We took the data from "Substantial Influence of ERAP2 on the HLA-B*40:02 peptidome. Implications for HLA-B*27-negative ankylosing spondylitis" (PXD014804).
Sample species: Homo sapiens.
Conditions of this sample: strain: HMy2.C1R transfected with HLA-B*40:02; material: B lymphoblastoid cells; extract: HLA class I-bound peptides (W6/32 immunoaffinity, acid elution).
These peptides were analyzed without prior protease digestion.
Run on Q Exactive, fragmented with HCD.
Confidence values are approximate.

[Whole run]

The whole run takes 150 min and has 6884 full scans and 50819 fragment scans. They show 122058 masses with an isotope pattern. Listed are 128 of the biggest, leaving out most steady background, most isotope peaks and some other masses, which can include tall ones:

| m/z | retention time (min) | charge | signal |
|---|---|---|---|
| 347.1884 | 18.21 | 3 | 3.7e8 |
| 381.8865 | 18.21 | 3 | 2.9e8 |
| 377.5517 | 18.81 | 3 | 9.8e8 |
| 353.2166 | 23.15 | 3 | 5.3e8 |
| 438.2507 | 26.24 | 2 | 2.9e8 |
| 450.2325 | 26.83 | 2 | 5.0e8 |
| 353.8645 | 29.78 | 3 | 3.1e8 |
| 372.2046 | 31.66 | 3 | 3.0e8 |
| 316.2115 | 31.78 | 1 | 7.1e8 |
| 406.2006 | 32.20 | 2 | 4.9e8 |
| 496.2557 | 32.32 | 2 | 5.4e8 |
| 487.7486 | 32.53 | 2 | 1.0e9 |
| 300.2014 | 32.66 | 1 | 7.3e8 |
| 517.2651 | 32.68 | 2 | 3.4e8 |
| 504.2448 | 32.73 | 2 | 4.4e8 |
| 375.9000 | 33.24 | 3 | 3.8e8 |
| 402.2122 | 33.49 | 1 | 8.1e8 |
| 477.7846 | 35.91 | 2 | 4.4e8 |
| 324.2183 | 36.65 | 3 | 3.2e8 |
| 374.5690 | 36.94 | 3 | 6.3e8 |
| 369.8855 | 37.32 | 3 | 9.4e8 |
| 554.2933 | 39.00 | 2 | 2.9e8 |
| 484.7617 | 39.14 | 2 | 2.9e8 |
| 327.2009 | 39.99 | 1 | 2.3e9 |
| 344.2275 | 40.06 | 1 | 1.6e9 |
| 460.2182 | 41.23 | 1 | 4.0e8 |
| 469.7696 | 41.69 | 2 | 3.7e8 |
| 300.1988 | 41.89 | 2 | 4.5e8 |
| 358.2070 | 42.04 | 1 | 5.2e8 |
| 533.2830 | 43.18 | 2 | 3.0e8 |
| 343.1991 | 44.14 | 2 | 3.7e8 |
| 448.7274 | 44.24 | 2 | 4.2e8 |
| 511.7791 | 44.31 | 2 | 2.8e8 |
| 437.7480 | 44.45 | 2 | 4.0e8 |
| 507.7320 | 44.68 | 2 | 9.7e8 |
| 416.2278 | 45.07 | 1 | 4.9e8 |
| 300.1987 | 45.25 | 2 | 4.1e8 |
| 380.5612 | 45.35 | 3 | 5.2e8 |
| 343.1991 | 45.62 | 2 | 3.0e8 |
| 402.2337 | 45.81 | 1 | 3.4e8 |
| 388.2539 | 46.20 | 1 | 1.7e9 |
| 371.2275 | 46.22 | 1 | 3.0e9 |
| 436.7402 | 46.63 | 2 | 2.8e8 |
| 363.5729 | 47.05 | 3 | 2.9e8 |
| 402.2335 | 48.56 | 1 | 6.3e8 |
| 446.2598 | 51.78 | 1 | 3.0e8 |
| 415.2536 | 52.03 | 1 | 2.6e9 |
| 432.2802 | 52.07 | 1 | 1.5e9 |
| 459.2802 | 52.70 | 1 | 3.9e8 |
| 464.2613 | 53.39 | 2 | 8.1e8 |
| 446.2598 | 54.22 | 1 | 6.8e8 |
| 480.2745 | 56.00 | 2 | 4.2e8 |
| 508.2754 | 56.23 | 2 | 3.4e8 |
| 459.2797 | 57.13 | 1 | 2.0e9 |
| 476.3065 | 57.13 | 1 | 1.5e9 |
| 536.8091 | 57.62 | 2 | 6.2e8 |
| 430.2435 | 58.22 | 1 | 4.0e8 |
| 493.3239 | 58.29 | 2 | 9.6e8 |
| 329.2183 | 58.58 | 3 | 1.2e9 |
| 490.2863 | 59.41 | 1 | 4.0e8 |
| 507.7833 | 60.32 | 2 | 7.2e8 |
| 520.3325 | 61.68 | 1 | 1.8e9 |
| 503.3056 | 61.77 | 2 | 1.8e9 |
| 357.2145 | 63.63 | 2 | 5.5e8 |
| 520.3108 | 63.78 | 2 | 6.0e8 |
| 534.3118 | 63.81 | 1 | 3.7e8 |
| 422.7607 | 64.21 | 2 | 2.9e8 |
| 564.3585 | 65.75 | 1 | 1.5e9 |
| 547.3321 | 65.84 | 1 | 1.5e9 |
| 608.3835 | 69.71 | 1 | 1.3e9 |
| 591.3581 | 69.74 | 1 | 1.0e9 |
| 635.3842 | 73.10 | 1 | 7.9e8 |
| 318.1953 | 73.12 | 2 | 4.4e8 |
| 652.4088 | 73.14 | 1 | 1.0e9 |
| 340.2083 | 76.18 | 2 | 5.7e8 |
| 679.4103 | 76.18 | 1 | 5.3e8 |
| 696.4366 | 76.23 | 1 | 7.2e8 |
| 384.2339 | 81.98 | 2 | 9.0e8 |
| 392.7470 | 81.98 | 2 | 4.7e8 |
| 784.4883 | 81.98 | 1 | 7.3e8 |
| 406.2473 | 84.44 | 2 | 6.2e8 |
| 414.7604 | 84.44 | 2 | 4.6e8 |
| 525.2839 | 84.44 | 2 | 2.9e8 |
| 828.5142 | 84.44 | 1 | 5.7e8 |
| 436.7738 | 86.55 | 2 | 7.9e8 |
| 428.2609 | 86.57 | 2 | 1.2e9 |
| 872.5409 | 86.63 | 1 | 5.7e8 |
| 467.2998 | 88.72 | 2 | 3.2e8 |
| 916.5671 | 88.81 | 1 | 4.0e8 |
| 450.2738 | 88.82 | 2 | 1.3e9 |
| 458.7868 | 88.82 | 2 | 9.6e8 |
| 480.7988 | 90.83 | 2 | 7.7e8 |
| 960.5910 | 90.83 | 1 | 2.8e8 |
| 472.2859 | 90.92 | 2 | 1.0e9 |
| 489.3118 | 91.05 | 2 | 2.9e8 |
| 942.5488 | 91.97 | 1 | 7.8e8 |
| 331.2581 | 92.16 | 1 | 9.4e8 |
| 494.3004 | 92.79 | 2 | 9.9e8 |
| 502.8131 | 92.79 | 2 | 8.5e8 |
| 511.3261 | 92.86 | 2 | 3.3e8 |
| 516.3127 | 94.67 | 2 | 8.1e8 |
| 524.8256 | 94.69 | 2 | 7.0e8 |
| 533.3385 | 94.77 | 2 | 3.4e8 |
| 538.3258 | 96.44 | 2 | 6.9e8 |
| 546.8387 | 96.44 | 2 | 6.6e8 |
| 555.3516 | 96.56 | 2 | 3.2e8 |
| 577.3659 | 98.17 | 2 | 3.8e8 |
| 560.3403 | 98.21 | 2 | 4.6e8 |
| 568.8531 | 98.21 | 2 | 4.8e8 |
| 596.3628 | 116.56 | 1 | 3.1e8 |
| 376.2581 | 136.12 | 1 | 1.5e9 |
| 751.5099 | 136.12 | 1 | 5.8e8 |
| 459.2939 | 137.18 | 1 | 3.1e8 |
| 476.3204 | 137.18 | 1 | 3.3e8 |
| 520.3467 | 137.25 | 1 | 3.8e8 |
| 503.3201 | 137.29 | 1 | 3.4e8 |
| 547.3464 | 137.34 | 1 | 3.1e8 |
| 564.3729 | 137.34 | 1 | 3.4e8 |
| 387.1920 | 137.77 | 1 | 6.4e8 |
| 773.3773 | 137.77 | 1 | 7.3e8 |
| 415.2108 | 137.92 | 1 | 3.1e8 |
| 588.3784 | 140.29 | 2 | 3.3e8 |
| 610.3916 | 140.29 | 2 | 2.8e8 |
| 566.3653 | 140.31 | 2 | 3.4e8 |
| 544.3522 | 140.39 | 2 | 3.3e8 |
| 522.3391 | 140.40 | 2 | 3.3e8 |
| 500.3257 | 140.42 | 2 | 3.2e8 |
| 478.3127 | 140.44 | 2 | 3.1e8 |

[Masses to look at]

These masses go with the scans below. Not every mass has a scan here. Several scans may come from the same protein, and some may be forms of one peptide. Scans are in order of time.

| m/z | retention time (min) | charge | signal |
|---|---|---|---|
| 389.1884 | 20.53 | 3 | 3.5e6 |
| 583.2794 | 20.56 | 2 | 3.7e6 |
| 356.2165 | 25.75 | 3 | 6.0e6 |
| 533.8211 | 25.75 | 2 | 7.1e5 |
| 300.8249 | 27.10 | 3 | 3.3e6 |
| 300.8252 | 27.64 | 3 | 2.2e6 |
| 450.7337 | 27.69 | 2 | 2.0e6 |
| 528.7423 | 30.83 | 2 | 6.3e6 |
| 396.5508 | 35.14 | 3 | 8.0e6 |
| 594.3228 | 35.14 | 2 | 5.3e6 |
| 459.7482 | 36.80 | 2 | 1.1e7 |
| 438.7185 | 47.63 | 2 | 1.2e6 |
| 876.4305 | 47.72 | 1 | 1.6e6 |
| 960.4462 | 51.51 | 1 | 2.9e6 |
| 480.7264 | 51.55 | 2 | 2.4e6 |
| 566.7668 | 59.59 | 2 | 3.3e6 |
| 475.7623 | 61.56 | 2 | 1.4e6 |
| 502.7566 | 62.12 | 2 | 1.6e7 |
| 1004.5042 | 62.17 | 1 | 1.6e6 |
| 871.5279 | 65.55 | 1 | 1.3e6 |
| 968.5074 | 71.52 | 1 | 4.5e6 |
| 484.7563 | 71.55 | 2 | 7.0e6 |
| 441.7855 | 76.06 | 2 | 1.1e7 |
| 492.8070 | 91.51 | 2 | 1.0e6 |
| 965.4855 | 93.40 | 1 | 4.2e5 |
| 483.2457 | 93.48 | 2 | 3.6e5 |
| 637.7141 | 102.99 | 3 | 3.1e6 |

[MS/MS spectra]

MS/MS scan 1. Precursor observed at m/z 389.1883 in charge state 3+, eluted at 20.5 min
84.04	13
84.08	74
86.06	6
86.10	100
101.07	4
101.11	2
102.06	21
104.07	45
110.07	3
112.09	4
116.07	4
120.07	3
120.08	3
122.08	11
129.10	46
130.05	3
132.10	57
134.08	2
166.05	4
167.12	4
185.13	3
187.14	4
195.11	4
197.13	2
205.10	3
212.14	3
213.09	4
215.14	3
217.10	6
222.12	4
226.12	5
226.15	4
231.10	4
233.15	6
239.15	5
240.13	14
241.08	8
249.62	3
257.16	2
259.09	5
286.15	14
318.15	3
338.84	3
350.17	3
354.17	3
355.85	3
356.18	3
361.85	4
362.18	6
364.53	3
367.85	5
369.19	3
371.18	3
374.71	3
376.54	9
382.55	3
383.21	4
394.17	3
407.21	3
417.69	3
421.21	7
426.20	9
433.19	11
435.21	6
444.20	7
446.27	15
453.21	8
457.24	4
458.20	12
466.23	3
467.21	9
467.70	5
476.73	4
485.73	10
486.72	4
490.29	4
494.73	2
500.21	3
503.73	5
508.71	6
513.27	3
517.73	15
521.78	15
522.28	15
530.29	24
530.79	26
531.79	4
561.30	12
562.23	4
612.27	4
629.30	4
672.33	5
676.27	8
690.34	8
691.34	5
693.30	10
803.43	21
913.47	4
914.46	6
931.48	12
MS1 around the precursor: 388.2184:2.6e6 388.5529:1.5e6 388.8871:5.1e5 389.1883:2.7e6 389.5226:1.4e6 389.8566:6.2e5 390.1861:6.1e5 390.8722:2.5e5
Best hit: REM[+15.9949]ENKETL (confidence 99%)
Source protein: Mitogen-activated protein kinase kinase kinase 1 (MAP3K1, Q13233)
Interpreted peaks:
86.10,imm. L/I
84.08,imm. K-NH3
132.10,y1
102.06,imm. E
517.73,b8 2+
286.15,b2
84.04,imm. E-H2O
458.20,b7-H2O 2+
433.19,b3
467.21,b7 2+
676.27,b5
217.10,b3 2+
233.15,y2
367.85,parent-CH4SO 3+
562.23,b4
112.09,imm. R-NH3
490.29,y4
612.27,b5-CH4SO
369.19,b3-CH4SO
215.14,y2-H2O
394.17,b6-NH3 2+
101.11,imm. K

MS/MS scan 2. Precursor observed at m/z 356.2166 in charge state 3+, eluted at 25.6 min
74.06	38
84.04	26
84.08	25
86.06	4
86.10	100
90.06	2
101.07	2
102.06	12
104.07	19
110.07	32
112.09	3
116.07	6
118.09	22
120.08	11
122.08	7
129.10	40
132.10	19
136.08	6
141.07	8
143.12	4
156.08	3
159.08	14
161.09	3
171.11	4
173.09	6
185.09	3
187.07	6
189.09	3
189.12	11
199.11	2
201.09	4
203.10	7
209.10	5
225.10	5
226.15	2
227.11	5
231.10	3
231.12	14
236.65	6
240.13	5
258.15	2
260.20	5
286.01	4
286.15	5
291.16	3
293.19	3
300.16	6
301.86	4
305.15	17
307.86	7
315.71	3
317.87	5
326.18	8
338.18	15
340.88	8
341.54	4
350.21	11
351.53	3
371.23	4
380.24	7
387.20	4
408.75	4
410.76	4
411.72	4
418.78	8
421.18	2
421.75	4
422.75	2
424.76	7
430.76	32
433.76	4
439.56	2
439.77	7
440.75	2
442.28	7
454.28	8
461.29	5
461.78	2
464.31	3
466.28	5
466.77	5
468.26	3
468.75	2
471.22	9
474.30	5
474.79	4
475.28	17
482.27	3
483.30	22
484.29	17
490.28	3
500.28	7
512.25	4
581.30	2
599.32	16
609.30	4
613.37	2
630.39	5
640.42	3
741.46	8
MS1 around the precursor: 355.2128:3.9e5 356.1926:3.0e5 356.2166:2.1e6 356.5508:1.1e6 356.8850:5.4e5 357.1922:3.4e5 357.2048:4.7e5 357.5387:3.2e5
Best hit: TERLIKHAV (confidence 99%)
Source protein: 116 kDa U5 small nuclear ribonucleoprotein component (EFTUD2, Q15029)
Interpreted peaks:
86.10,imm. L/I
74.06,a1
110.07,imm. H
430.76,b7-H2O 2+
84.04,imm. E-H2O
84.08,imm. K-NH3
483.30,y8 2+
118.09,y1
475.28,b8 2+
102.06,imm. E
350.21,parent-H2O 3+
189.12,y2
418.78,y7 2+
454.28,y4
741.46,b6
326.18,y3
203.10,a2
500.28,b4
439.77,b7 2+
209.10,HA internal
474.30,y8-H2O 2+
286.15,ER internal
466.28,b8-H2O 2+
466.77,b8-NH3 2+
371.23,b6 2+
387.20,b3
171.11,y2-H2O
474.79,y8-NH3 2+
231.10,b2
482.27,b4-H2O
112.09,imm. R-NH3
613.37,b5

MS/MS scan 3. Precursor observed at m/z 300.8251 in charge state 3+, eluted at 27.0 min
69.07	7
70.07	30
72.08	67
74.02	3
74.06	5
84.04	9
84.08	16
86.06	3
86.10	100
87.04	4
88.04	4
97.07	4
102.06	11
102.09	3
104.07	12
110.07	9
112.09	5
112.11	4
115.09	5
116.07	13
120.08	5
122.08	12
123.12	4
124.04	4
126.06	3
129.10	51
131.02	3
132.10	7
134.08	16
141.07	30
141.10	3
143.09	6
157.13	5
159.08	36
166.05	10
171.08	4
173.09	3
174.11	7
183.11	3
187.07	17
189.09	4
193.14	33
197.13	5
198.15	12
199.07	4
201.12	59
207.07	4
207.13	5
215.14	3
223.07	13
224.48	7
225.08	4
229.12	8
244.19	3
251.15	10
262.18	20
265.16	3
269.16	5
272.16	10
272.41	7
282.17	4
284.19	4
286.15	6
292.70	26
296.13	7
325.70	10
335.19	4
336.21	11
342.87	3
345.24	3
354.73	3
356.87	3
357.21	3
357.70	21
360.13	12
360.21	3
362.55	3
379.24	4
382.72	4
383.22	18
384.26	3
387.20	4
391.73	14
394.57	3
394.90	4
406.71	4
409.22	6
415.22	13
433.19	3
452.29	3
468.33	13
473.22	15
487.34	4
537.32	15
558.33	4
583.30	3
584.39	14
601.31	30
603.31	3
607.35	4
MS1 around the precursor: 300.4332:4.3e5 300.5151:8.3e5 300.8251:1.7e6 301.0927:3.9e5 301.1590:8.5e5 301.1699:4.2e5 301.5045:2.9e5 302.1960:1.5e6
Best hit: ADIKIHGM[+15.9949] (confidence 99%)
Source protein: Intermembrane lipid transfer protein VPS13C (VPS13C, Q709C8)
Interpreted peaks:
86.10,imm. L/I
159.08,a2
601.31,y5
357.70,y6 2+
383.22,y7-CH4SO 2+
187.07,b2
84.08,imm. K-NH3
537.32,y5-CH4SO
473.22,y4
415.22,y7 2+
223.07,y2
360.13,y3
102.06,y1-CH4SO
325.70,y6-CH4SO 2+
272.16,a3
166.05,y1
110.07,imm. H
296.13,y3-CH4SO
409.22,y4-CH4SO
379.24,KIH internal
88.04,imm. D
406.71,y7-NH3 2+

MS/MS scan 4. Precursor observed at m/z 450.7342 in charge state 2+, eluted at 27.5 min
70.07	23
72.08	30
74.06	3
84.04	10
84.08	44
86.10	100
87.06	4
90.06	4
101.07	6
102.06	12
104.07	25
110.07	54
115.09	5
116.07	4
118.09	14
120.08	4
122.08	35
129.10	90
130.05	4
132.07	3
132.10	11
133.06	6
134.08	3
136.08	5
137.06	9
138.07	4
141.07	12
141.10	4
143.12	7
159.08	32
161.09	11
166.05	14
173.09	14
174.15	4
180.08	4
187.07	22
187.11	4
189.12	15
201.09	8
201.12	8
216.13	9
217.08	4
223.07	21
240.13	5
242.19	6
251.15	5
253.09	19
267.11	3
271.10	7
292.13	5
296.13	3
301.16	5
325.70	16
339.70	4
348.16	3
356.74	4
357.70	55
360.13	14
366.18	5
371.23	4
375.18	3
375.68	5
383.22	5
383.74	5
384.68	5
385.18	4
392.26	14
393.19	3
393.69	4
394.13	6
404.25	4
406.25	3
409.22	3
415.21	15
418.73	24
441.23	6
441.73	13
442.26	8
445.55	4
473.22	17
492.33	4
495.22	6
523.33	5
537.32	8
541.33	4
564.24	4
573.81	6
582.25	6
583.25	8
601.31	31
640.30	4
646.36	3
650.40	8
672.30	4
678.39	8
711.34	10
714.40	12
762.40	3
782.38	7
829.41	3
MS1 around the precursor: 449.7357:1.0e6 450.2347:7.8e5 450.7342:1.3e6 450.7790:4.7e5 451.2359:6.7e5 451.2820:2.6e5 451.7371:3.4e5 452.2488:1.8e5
The same neutral mass as scan 3, at another charge and at about the same time. Recurring here: that scan's b2, y1, y2, y3, y4, y5, y6 2+ and y7 2+.
Best hit: ADIKIHGM[+15.9949] (confidence 99%)
Source protein: Intermembrane lipid transfer protein VPS13C (VPS13C, Q709C8)
Interpreted peaks:
86.10,imm. L/I
357.70,y6 2+
110.07,imm. H
84.08,imm. K-NH3
159.08,a2
601.31,y5
418.73,parent-CH4SO 2+
187.07,b2
223.07,y2
473.22,y4
325.70,y6-CH4SO 2+
415.21,y7 2+
360.13,y3
166.05,y1
441.73,parent-H2O 2+
714.40,y6
102.06,y1-CH4SO
650.40,a6
678.39,b6
537.32,y5-CH4SO
301.16,y5 2+
523.33,b5-H2O
383.22,y7-CH4SO 2+
541.33,b5
492.33,IKIH internal
339.70,b6 2+
409.22,y4-CH4SO
296.13,y3-CH4SO

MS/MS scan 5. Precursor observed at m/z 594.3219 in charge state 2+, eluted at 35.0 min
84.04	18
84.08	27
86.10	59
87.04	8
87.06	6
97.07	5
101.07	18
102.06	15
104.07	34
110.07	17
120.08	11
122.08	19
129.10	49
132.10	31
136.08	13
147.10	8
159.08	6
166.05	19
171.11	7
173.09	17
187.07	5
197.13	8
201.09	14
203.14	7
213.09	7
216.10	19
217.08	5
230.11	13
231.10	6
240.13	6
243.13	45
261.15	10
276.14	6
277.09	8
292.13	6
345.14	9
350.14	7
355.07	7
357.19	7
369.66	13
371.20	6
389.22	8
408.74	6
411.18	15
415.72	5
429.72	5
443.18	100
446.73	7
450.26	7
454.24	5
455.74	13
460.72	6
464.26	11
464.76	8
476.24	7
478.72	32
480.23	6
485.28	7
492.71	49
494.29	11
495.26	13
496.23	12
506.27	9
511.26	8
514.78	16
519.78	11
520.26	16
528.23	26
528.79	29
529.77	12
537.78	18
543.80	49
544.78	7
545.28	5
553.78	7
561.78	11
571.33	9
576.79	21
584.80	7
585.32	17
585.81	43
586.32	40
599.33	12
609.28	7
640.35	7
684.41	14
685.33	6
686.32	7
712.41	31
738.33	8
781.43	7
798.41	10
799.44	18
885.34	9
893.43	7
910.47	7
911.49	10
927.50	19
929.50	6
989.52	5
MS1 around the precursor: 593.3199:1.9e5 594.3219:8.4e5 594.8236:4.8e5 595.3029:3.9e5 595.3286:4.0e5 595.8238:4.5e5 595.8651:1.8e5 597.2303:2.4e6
Best hit: AERKNISQEL (confidence 99%)
Source protein: PHD finger protein 14 (PHF14, O94880)
Interpreted peaks:
86.10,imm. L/I
243.13,y2-H2O
585.81,parent-NH3 2+
132.10,y1
712.41,b6
84.08,imm. K-NH3
927.50,b8
799.44,b7
101.07,imm. Q
84.04,imm. E-H2O
585.32,parent-H2O 2+
173.09,a2
520.26,b9-NH3 2+
102.06,imm. E
684.41,a6
201.09,b2
455.74,b8-NH3 2+
599.33,b5
464.26,b8 2+
519.78,b9-H2O 2+
494.29,y8 2+
261.15,y2
345.14,SQE internal
357.19,b3
910.47,b8-NH3
476.24,y4
781.43,b7-H2O
485.28,b4
371.20,y3-H2O
87.06,imm. N

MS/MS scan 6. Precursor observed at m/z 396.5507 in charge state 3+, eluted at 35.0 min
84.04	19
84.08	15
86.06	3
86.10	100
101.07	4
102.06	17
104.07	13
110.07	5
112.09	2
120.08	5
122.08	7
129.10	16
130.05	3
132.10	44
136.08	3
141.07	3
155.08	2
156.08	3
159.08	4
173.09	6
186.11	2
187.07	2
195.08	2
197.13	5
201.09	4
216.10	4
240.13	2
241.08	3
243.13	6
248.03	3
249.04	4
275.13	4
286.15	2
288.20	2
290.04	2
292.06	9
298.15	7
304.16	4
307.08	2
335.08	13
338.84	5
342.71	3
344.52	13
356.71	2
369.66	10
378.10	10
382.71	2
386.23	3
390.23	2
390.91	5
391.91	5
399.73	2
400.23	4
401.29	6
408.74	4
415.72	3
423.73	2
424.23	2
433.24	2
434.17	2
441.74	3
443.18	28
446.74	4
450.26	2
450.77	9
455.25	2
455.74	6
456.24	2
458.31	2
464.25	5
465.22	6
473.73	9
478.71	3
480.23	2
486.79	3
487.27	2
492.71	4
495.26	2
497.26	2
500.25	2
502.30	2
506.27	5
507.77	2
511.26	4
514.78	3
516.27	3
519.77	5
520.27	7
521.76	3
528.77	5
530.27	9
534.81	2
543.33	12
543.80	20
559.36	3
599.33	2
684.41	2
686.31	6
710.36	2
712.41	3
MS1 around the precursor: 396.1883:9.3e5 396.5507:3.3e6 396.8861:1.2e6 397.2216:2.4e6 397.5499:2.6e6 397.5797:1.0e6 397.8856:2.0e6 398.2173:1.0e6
Same neutral mass as scan 5, at another charge and at about the same time. Shared peaks include that scan's b2, b5, b6, b8 2+ and y1.
Best hit: AERKNISQEL (confidence 98%)
Source protein: PHD finger protein 14 (PHF14, O94880)
Interpreted peaks:
86.10,imm. L/I
132.10,y1
84.04,imm. E-H2O
102.06,imm. E
84.08,imm. K-NH3
520.27,b9-NH3 2+
173.09,a2
455.74,b8-NH3 2+
243.13,y2-H2O
519.77,b9-H2O 2+
464.25,b8 2+
528.77,b9 2+
101.07,imm. Q
400.23,b7 2+
201.09,b2
712.41,b6
599.33,b5
455.25,b8-H2O 2+
356.71,b6 2+
112.09,imm. R-NH3
684.41,a6

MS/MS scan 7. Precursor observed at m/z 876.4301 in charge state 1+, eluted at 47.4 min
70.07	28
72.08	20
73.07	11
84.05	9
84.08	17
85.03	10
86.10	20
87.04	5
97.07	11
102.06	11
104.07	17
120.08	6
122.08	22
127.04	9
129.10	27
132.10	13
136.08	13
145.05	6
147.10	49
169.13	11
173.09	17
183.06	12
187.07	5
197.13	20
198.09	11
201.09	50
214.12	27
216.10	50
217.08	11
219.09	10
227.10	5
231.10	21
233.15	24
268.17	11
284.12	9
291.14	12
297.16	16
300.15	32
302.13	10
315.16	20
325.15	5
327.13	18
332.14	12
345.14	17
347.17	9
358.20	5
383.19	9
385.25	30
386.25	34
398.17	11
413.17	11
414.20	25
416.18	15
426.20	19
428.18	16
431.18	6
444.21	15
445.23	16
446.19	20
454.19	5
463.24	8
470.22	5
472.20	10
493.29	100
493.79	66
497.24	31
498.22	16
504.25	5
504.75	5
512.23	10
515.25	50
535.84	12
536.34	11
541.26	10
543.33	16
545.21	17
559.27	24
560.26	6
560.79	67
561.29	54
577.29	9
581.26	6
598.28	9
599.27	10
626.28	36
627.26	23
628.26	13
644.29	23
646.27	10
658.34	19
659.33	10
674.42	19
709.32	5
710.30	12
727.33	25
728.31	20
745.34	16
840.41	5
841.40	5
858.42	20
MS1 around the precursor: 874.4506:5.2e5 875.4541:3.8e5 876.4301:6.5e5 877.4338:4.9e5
Best hit: AEVNTETL (confidence 99%)
Source protein: MYND-type zinc finger-containing chromatin reader ZMYND8 (ZMYND8, Q9ULU4)
Interpreted peaks:
201.09,b2
515.25,b5
626.28,b6-H2O
300.15,b3
497.24,b5-H2O
727.33,b7-H2O
414.20,b4
559.27,y5-H2O
233.15,y2
627.26,b6-NH3
644.29,b6
446.19,NTET internal
858.42,parent-H2O
72.08,imm. V
86.10,imm. L/I
728.31,b7-NH3
315.16,VNT internal
658.34,y6-H2O
327.13,NTE-H2O internal
345.14,NTE internal
173.09,a2
498.22,b5-NH3
297.16,VNT-H2O internal
745.34,b7
445.23,y4-H2O
444.21,EVNT internal
132.10,y1
332.14,TET internal
102.06,imm. E
659.33,y6-NH3
577.29,y5
84.05,imm. E-H2O
463.24,y4
560.26,y5-NH3

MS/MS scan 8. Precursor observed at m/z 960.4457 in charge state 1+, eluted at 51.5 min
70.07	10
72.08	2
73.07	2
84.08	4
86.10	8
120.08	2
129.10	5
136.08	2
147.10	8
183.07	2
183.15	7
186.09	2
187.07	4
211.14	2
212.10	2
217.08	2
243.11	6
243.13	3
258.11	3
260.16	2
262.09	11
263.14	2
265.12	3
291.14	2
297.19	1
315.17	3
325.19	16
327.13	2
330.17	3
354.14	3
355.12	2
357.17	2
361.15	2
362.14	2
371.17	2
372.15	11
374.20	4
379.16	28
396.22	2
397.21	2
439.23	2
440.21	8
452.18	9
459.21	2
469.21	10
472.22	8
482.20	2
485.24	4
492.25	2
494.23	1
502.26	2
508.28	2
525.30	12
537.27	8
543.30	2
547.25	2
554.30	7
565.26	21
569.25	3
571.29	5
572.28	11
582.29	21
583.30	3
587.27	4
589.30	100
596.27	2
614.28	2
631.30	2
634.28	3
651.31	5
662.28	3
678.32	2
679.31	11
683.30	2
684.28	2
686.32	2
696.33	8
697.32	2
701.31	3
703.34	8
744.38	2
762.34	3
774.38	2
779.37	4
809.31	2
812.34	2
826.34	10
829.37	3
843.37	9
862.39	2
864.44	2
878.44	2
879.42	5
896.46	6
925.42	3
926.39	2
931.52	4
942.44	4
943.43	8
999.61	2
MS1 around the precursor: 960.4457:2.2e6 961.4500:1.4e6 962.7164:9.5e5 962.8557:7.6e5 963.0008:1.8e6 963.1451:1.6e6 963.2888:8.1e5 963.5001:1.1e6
Best hit: GEANPINM[+15.9949]V (confidence 99%)
Source protein: Phosphatidylinositol 3,4,5-trisphosphate 5-phosphatase 1 (INPP5D, Q92835)
Interpreted peaks:
589.30,y5
379.16,y3
582.29,b6
565.26,b6-NH3
325.19,NPI internal
525.30,y5-CH4SO
679.31,b7-NH3
262.09,NM[+15.9949] internal
372.15,b4
572.28,y5-NH3
469.21,b5
826.34,b8-NH3
70.07,imm. P
452.18,b5-NH3
843.37,b8
696.33,b7
943.43,parent-NH3
703.34,y6
472.22,PINM[+15.9949] internal
86.10,imm. L/I
183.15,PI-CO internal
554.30,a6
187.07,b2
942.44,parent-H2O
779.37,b8-CH4SO
258.11,b3
354.14,b4-H2O
315.17,y3-CH4SO
265.12,y2
211.14,PI internal
186.09,AN internal
361.15,y3-H2O
355.12,b4-NH3
72.08,imm. V
774.38,y7
212.10,NP internal
686.32,y6-NH3
678.32,b7-H2O
396.22,ANPI internal
492.25,y4
Looks chimeric with: SEIEGANQL (1+, m/z 960.47): b2 217.08, y2 260.16, b3 330.17, y3 374.20, b4 459.21, b6 587.27, y6 631.30, b7 701.31, b8 829.37

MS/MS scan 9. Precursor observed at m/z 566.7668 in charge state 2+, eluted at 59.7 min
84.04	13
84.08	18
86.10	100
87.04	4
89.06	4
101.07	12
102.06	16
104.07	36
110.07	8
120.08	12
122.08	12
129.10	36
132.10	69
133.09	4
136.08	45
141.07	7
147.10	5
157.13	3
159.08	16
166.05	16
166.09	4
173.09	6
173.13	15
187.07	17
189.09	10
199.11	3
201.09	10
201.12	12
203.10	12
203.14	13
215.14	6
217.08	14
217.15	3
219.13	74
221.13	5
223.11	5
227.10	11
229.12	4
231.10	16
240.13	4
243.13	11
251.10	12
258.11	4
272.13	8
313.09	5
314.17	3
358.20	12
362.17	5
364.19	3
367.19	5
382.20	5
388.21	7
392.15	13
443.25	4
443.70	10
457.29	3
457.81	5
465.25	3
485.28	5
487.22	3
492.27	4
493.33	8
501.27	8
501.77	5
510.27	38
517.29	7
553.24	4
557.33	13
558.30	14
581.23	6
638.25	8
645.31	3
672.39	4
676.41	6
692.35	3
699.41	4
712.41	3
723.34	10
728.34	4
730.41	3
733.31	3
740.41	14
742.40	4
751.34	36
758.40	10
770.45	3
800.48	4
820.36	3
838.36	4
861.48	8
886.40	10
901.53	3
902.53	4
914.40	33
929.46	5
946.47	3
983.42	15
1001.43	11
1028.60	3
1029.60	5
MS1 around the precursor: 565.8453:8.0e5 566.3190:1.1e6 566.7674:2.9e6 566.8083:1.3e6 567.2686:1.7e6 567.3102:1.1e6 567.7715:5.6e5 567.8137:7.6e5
Best hit: GEQEHGLYSL (confidence 95%)
Source protein: Death effector domain-containing protein (DEDD, O75618)
Interpreted peaks:
86.10,imm. L/I
219.13,y2
132.10,y1
136.08,imm. Y
751.34,b7
914.40,b8
187.07,b2
102.06,imm. E
159.08,a2
983.42,b9-H2O
84.04,imm. E-H2O
201.12,y2-H2O
251.10,YS internal
101.07,imm. Q
1001.43,b9
886.40,a8
723.34,a7
110.07,imm. H
638.25,b6
581.23,b5
382.20,y3
223.11,YS-CO internal
258.11,EQ internal
553.24,a5
364.19,y3-H2O
946.47,y8

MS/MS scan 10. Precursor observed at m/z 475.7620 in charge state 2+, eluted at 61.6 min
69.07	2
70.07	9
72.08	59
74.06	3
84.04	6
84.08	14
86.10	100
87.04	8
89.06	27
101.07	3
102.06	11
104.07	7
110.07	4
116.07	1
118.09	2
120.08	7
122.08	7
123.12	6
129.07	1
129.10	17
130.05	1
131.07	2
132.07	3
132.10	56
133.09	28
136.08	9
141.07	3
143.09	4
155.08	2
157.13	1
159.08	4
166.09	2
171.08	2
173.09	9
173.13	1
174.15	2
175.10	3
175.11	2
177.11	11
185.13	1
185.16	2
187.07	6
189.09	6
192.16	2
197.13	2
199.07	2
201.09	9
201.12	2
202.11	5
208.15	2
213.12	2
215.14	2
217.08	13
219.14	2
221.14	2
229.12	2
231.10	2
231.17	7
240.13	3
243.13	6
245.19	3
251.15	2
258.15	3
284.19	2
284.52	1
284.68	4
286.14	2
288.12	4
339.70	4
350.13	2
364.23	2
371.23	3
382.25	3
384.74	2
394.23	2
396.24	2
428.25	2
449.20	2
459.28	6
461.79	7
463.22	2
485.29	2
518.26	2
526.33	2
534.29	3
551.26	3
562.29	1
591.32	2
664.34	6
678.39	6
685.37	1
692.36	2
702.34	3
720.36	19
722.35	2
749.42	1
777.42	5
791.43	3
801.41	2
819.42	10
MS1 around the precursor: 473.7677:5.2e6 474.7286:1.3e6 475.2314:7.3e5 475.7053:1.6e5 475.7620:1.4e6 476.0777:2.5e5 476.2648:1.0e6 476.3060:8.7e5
Best hit: KELYGEVI (confidence 99%)
Source protein: Phosphatidylinositol 3,4,5-trisphosphate 5-phosphatase 1 (INPP5D, Q92835)
Interpreted peaks:
86.10,imm. L/I
72.08,imm. V
132.10,y1
720.36,b6
84.08,imm. K-NH3
102.06,imm. E
819.42,b7
136.08,imm. Y
231.17,y2
187.07,GE internal
84.04,imm. E-H2O
243.13,EL internal
159.08,GE-CO internal
371.23,b3
791.43,a7
240.13,b2-H2O
534.29,b4
258.15,b2
702.34,b6-H2O
215.14,EL-CO internal
591.32,b5
350.13,YGE internal
801.41,b7-H2O
463.22,ELYG internal
201.12,EV-CO internal
229.12,EV internal
692.36,a6
286.14,GEV internal
562.29,y5-H2O

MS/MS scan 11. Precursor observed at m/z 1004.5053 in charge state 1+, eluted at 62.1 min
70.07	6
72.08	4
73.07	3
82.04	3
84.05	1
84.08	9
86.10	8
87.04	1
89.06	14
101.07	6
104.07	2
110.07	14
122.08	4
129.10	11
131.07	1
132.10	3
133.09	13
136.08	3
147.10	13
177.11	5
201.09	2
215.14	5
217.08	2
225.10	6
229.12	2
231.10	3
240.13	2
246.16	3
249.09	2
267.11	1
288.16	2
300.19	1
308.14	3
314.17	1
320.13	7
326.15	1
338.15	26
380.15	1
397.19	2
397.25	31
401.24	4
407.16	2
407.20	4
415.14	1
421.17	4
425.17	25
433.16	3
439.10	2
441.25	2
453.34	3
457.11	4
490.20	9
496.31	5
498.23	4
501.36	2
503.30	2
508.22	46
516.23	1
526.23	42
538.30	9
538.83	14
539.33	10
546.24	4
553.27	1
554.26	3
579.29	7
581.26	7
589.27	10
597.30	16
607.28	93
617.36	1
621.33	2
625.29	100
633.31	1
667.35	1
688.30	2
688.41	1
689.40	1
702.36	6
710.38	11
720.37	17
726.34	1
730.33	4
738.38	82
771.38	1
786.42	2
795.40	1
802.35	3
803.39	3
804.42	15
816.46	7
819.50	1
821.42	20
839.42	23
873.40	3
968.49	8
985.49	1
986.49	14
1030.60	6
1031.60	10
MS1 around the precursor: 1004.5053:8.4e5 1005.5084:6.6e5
Best hit: AEHSTVITF (confidence 99%)
Source protein: Intermembrane lipid transfer protein VPS13C (VPS13C, Q709C8) (or a close relative)
Interpreted peaks:
625.29,b6
607.28,b6-H2O
738.38,b7
508.22,b5-H2O
526.23,b5
338.15,b3
425.17,b4
839.42,b8
821.42,b8-H2O
720.37,b7-H2O
597.30,a6
804.42,y7
110.07,imm. H
986.49,parent-H2O
710.38,a7
86.10,imm. L/I
225.10,HS internal
215.14,IT internal
498.23,a5
401.24,STVI internal
72.08,imm. V
308.14,HST-H2O internal
786.42,y7-H2O
201.09,b2
288.16,STV internal
84.05,imm. E-H2O
267.11,EH internal
326.15,HST internal

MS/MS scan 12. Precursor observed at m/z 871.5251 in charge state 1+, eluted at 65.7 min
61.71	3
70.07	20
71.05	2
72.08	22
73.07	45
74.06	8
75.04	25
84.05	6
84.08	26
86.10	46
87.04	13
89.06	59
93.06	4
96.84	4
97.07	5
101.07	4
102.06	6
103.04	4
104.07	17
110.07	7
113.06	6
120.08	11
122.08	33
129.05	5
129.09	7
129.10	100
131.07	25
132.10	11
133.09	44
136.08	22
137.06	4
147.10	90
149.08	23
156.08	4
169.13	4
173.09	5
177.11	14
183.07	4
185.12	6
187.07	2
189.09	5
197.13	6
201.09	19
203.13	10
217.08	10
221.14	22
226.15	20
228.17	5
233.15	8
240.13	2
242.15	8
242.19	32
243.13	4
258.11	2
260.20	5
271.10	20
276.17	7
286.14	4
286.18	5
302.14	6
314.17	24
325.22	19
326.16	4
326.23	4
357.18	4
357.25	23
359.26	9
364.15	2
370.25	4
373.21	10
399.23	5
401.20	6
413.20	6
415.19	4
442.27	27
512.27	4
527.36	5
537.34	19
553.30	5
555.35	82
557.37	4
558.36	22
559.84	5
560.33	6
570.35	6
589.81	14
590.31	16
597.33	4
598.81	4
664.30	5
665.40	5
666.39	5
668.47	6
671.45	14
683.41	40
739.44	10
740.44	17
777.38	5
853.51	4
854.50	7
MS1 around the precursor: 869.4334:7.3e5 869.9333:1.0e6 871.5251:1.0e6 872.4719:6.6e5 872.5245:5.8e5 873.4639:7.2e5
Best hit: AEIKIQGL (confidence 99%)
Source protein: Intermembrane lipid transfer protein VPS13C (VPS13C, Q709C8)
Interpreted peaks:
555.35,b5
86.10,imm. L/I
683.41,b6
442.27,b4
84.08,imm. K-NH3
314.17,b3
558.36,y5
537.34,b5-H2O
201.09,b2
740.44,b7
671.45,y6
132.10,y1
854.50,parent-NH3
102.06,imm. E
84.05,imm. E-H2O
173.09,a2
665.40,b6-H2O
286.18,a3
527.36,a5
666.39,b6-NH3
101.07,imm. Q
853.51,parent-H2O
370.25,KIQ internal

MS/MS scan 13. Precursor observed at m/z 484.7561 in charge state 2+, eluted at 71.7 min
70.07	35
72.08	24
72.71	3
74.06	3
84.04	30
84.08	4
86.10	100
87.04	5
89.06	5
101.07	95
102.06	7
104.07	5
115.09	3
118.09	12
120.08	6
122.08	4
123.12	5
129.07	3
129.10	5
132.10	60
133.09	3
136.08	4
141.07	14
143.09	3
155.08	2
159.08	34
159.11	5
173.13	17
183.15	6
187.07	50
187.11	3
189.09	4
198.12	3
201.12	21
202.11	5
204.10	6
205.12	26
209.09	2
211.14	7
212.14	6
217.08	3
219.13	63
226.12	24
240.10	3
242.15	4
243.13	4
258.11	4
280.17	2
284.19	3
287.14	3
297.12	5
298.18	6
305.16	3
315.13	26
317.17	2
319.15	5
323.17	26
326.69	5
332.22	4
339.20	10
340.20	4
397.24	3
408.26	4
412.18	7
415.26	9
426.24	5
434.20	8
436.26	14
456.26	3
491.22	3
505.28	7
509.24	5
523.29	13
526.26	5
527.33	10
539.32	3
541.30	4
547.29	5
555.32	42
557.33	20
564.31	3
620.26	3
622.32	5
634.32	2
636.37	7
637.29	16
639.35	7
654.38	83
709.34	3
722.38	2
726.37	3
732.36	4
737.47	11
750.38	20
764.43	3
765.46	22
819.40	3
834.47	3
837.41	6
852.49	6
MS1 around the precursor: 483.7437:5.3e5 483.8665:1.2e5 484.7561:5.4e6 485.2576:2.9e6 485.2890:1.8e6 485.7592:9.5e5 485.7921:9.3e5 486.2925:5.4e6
Best hit: GEQPPQLSL (confidence 99%)
Source protein: Phosphatidate phosphatase LPIN1 (LPIN1, Q14693)
Interpreted peaks:
86.10,imm. L/I
101.07,imm. Q
654.38,y6
219.13,y2
132.10,y1
187.07,b2
70.07,imm. P
159.08,a2
84.04,imm. E-H2O
323.17,QPP internal
315.13,b3
226.12,QP internal
201.12,y2-H2O
557.33,y5
750.38,b7
637.29,b6
436.26,PPQL internal
523.29,PPQLS internal
339.20,PQL internal
636.37,y6-H2O
102.06,imm. E
412.18,b4
837.41,b8
297.12,b3-H2O
509.24,b5
426.24,PQLS internal
332.22,y3
242.15,QL internal
258.11,EQ internal
732.36,b7-H2O
287.14,a3
539.32,y5-H2O
764.43,y7-H2O
819.40,b8-H2O
198.12,QP-CO internal
620.26,b6-NH3
240.10,EQ-H2O internal
491.22,b5-H2O

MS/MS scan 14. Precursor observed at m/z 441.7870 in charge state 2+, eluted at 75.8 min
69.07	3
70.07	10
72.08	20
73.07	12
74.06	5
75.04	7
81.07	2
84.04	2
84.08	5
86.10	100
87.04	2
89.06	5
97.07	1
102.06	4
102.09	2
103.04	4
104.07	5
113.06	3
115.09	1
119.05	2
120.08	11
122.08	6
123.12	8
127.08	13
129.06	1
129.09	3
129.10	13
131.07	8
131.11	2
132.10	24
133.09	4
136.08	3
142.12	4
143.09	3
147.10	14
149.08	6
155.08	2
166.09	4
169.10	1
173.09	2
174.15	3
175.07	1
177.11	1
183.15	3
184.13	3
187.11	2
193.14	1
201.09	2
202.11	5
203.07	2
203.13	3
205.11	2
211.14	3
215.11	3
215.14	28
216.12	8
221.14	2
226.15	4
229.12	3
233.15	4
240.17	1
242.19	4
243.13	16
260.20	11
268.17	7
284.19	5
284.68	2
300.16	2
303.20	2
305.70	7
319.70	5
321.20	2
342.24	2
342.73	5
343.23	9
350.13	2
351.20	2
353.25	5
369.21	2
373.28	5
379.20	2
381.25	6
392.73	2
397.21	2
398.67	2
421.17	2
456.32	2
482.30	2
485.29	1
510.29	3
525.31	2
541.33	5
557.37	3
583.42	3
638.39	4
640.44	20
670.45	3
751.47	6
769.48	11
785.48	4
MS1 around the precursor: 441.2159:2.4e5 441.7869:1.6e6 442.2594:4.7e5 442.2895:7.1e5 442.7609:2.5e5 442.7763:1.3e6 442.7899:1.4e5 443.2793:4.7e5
Best hit: IEGPIIKL (confidence 99%)
Source protein: Structural maintenance of chromosomes flexible hinge domain-containing protein 1 (SMCHD1, A6NHR9)
Interpreted peaks:
86.10,imm. L/I
215.14,a2
132.10,y1
640.44,y6
243.13,b2
769.48,y7
260.20,y2
70.07,imm. P
268.17,GPI internal
751.47,b7
381.25,GPII internal
373.28,y3
84.08,imm. K-NH3
242.19,y2-H2O
102.06,imm. E
510.29,b5
183.15,PI-CO internal
211.14,PI internal
583.42,y5
300.16,b3
379.20,b4-H2O
155.08,GP internal
84.04,imm. E-H2O
397.21,b4
482.30,a5
369.21,a4

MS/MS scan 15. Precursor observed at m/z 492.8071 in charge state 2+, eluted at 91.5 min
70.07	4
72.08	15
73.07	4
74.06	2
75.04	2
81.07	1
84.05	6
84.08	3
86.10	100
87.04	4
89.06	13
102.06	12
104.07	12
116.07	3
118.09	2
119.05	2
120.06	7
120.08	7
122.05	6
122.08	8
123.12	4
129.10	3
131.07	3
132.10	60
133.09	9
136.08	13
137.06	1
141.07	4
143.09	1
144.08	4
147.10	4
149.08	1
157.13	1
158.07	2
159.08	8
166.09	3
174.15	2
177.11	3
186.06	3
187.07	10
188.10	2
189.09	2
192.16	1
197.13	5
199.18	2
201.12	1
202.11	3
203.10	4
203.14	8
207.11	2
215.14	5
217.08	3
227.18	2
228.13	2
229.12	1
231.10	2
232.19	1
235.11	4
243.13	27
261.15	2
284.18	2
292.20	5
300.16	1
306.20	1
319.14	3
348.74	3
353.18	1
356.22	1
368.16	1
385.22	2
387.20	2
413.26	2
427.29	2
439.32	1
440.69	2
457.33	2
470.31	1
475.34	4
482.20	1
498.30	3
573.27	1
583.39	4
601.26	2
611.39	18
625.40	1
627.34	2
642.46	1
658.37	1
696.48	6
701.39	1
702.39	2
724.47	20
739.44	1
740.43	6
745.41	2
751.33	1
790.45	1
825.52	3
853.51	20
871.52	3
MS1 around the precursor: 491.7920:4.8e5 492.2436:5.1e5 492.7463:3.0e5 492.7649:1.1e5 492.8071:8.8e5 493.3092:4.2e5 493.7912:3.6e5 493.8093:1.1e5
Best hit: IDRLILEL (confidence 90%) / LDRLLLEL (confidence 5%)
Source protein: 116 kDa U5 small nuclear ribonucleoprotein component (EFTUD2, Q15029) (or a close relative)
Interpreted peaks under the best match:
86.10,imm. L/I
132.10,y1
243.13,y2-H2O
724.47,b6
853.51,b7
611.39,b5
102.06,imm. E
84.05,imm. E-H2O
696.48,a6
583.39,a5
825.52,a7
498.30,b4
871.52,y7
261.15,y2
227.18,LI internal
199.18,LI-CO internal
385.22,b3
201.12,a2
470.31,a4
306.20,b5 2+
356.22,y3-H2O
229.12,b2

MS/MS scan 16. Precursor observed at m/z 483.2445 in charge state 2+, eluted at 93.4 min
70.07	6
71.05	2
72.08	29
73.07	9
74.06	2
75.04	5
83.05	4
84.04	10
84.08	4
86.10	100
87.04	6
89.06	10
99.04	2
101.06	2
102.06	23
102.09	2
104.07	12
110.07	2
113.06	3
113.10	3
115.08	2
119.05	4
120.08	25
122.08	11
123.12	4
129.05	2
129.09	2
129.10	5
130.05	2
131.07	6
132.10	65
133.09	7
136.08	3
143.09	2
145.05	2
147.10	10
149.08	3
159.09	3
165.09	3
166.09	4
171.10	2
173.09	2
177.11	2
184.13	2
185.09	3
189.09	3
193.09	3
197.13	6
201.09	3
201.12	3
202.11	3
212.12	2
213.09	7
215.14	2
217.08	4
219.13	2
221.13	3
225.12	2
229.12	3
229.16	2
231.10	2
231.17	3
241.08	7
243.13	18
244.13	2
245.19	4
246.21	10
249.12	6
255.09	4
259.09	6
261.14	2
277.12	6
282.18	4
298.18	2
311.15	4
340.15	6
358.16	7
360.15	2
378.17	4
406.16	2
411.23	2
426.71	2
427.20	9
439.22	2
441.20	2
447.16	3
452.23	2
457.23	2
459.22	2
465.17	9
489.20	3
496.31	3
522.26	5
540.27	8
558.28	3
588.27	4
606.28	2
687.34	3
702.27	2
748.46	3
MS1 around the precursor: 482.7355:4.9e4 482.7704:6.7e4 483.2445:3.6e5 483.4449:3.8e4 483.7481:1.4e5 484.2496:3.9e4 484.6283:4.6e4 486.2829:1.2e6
Best hit: EEVVTFEL (confidence 99%)
Source protein: E3 ubiquitin-protein ligase makorin-1 (MKRN1, Q9UHC7)
Interpreted peaks:
86.10,imm. L/I
132.10,y1
72.08,imm. V
120.08,imm. F
102.06,a1
243.13,y2-H2O
84.04,imm. E-H2O
540.27,b5-H2O
358.16,b3
241.08,b2-H2O
259.09,b2
277.12,FE internal
340.15,b3-H2O
249.12,TF internal
378.17,TFE internal
201.12,VT internal
558.28,b5
221.13,TF-CO internal
687.34,b6-H2O
229.12,EV internal
439.22,b4-H2O
74.06,imm. T
231.10,a2
457.23,b4
360.15,TFE-H2O internal
261.14,y2

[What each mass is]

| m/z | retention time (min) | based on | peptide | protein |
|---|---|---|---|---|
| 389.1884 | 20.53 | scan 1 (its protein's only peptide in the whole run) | REM[+15.9949]ENKETL | MAP3K1 (rests on one peptide) |
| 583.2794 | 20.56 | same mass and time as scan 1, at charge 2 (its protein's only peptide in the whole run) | REM[+15.9949]ENKETL | MAP3K1 (rests on one peptide) |
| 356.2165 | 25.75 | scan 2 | TERLIKHAV | EFTUD2 |
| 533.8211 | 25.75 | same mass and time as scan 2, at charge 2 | TERLIKHAV | EFTUD2 |
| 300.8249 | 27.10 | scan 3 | ADIKIHGM[+15.9949] | VPS13C |
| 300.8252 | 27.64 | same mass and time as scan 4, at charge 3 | ADIKIHGM[+15.9949] | VPS13C |
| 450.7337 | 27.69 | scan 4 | ADIKIHGM[+15.9949] | VPS13C |
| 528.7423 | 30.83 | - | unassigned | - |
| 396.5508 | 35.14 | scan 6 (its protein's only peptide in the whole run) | AERKNISQEL | PHF14 (rests on one peptide) |
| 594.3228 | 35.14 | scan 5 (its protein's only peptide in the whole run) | AERKNISQEL | PHF14 (rests on one peptide) |
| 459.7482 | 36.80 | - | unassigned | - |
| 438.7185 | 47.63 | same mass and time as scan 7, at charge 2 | AEVNTETL | ZMYND8 |
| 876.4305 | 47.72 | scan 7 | AEVNTETL | ZMYND8 |
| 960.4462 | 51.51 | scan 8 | GEANPINM[+15.9949]V | INPP5D |
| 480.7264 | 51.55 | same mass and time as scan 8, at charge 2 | GEANPINM[+15.9949]V | INPP5D |
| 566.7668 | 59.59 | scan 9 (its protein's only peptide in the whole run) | GEQEHGLYSL | DEDD (rests on one peptide) |
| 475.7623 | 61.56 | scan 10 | KELYGEVI | INPP5D |
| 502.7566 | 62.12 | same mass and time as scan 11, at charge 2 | AEHSTVITF | VPS13C (or a close relative) |
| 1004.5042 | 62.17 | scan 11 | AEHSTVITF | VPS13C (or a close relative) |
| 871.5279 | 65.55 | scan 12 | AEIKIQGL | VPS13C |
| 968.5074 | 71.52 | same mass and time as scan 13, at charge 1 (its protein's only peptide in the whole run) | GEQPPQLSL | LPIN1 (rests on one peptide) |
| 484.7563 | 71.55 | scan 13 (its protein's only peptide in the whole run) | GEQPPQLSL | LPIN1 (rests on one peptide) |
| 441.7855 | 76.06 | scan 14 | IEGPIIKL | SMCHD1 |
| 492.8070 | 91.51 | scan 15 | IDRLILEL | EFTUD2 (or a close relative) |
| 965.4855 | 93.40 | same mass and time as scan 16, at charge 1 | EEVVTFEL | MKRN1 |
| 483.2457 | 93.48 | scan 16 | EEVVTFEL | MKRN1 |
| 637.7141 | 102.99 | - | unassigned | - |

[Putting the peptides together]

- Scans 2 and 15: 2 peptides of 116 kDa U5 small nuclear ribonucleoprotein component (EFTUD2, Q15029). These scans cover residues 239-247 and 260-267 of its 972 residues. 1 of the peptides could also come from a close relative.
- Scans 3, 4, 11 and 12: 3 peptides of Intermembrane lipid transfer protein VPS13C (VPS13C, Q709C8). These scans cover residues 1105-1112, 1620-1627 and 2959-2967 of its 3753 residues. 1 of the peptides could also come from a close relative.
- Scans 8 and 10: 2 peptides of Phosphatidylinositol 3,4,5-trisphosphate 5-phosphatase 1 (INPP5D, Q92835). These scans cover residues 218-225 and 254-262 of its 1189 residues.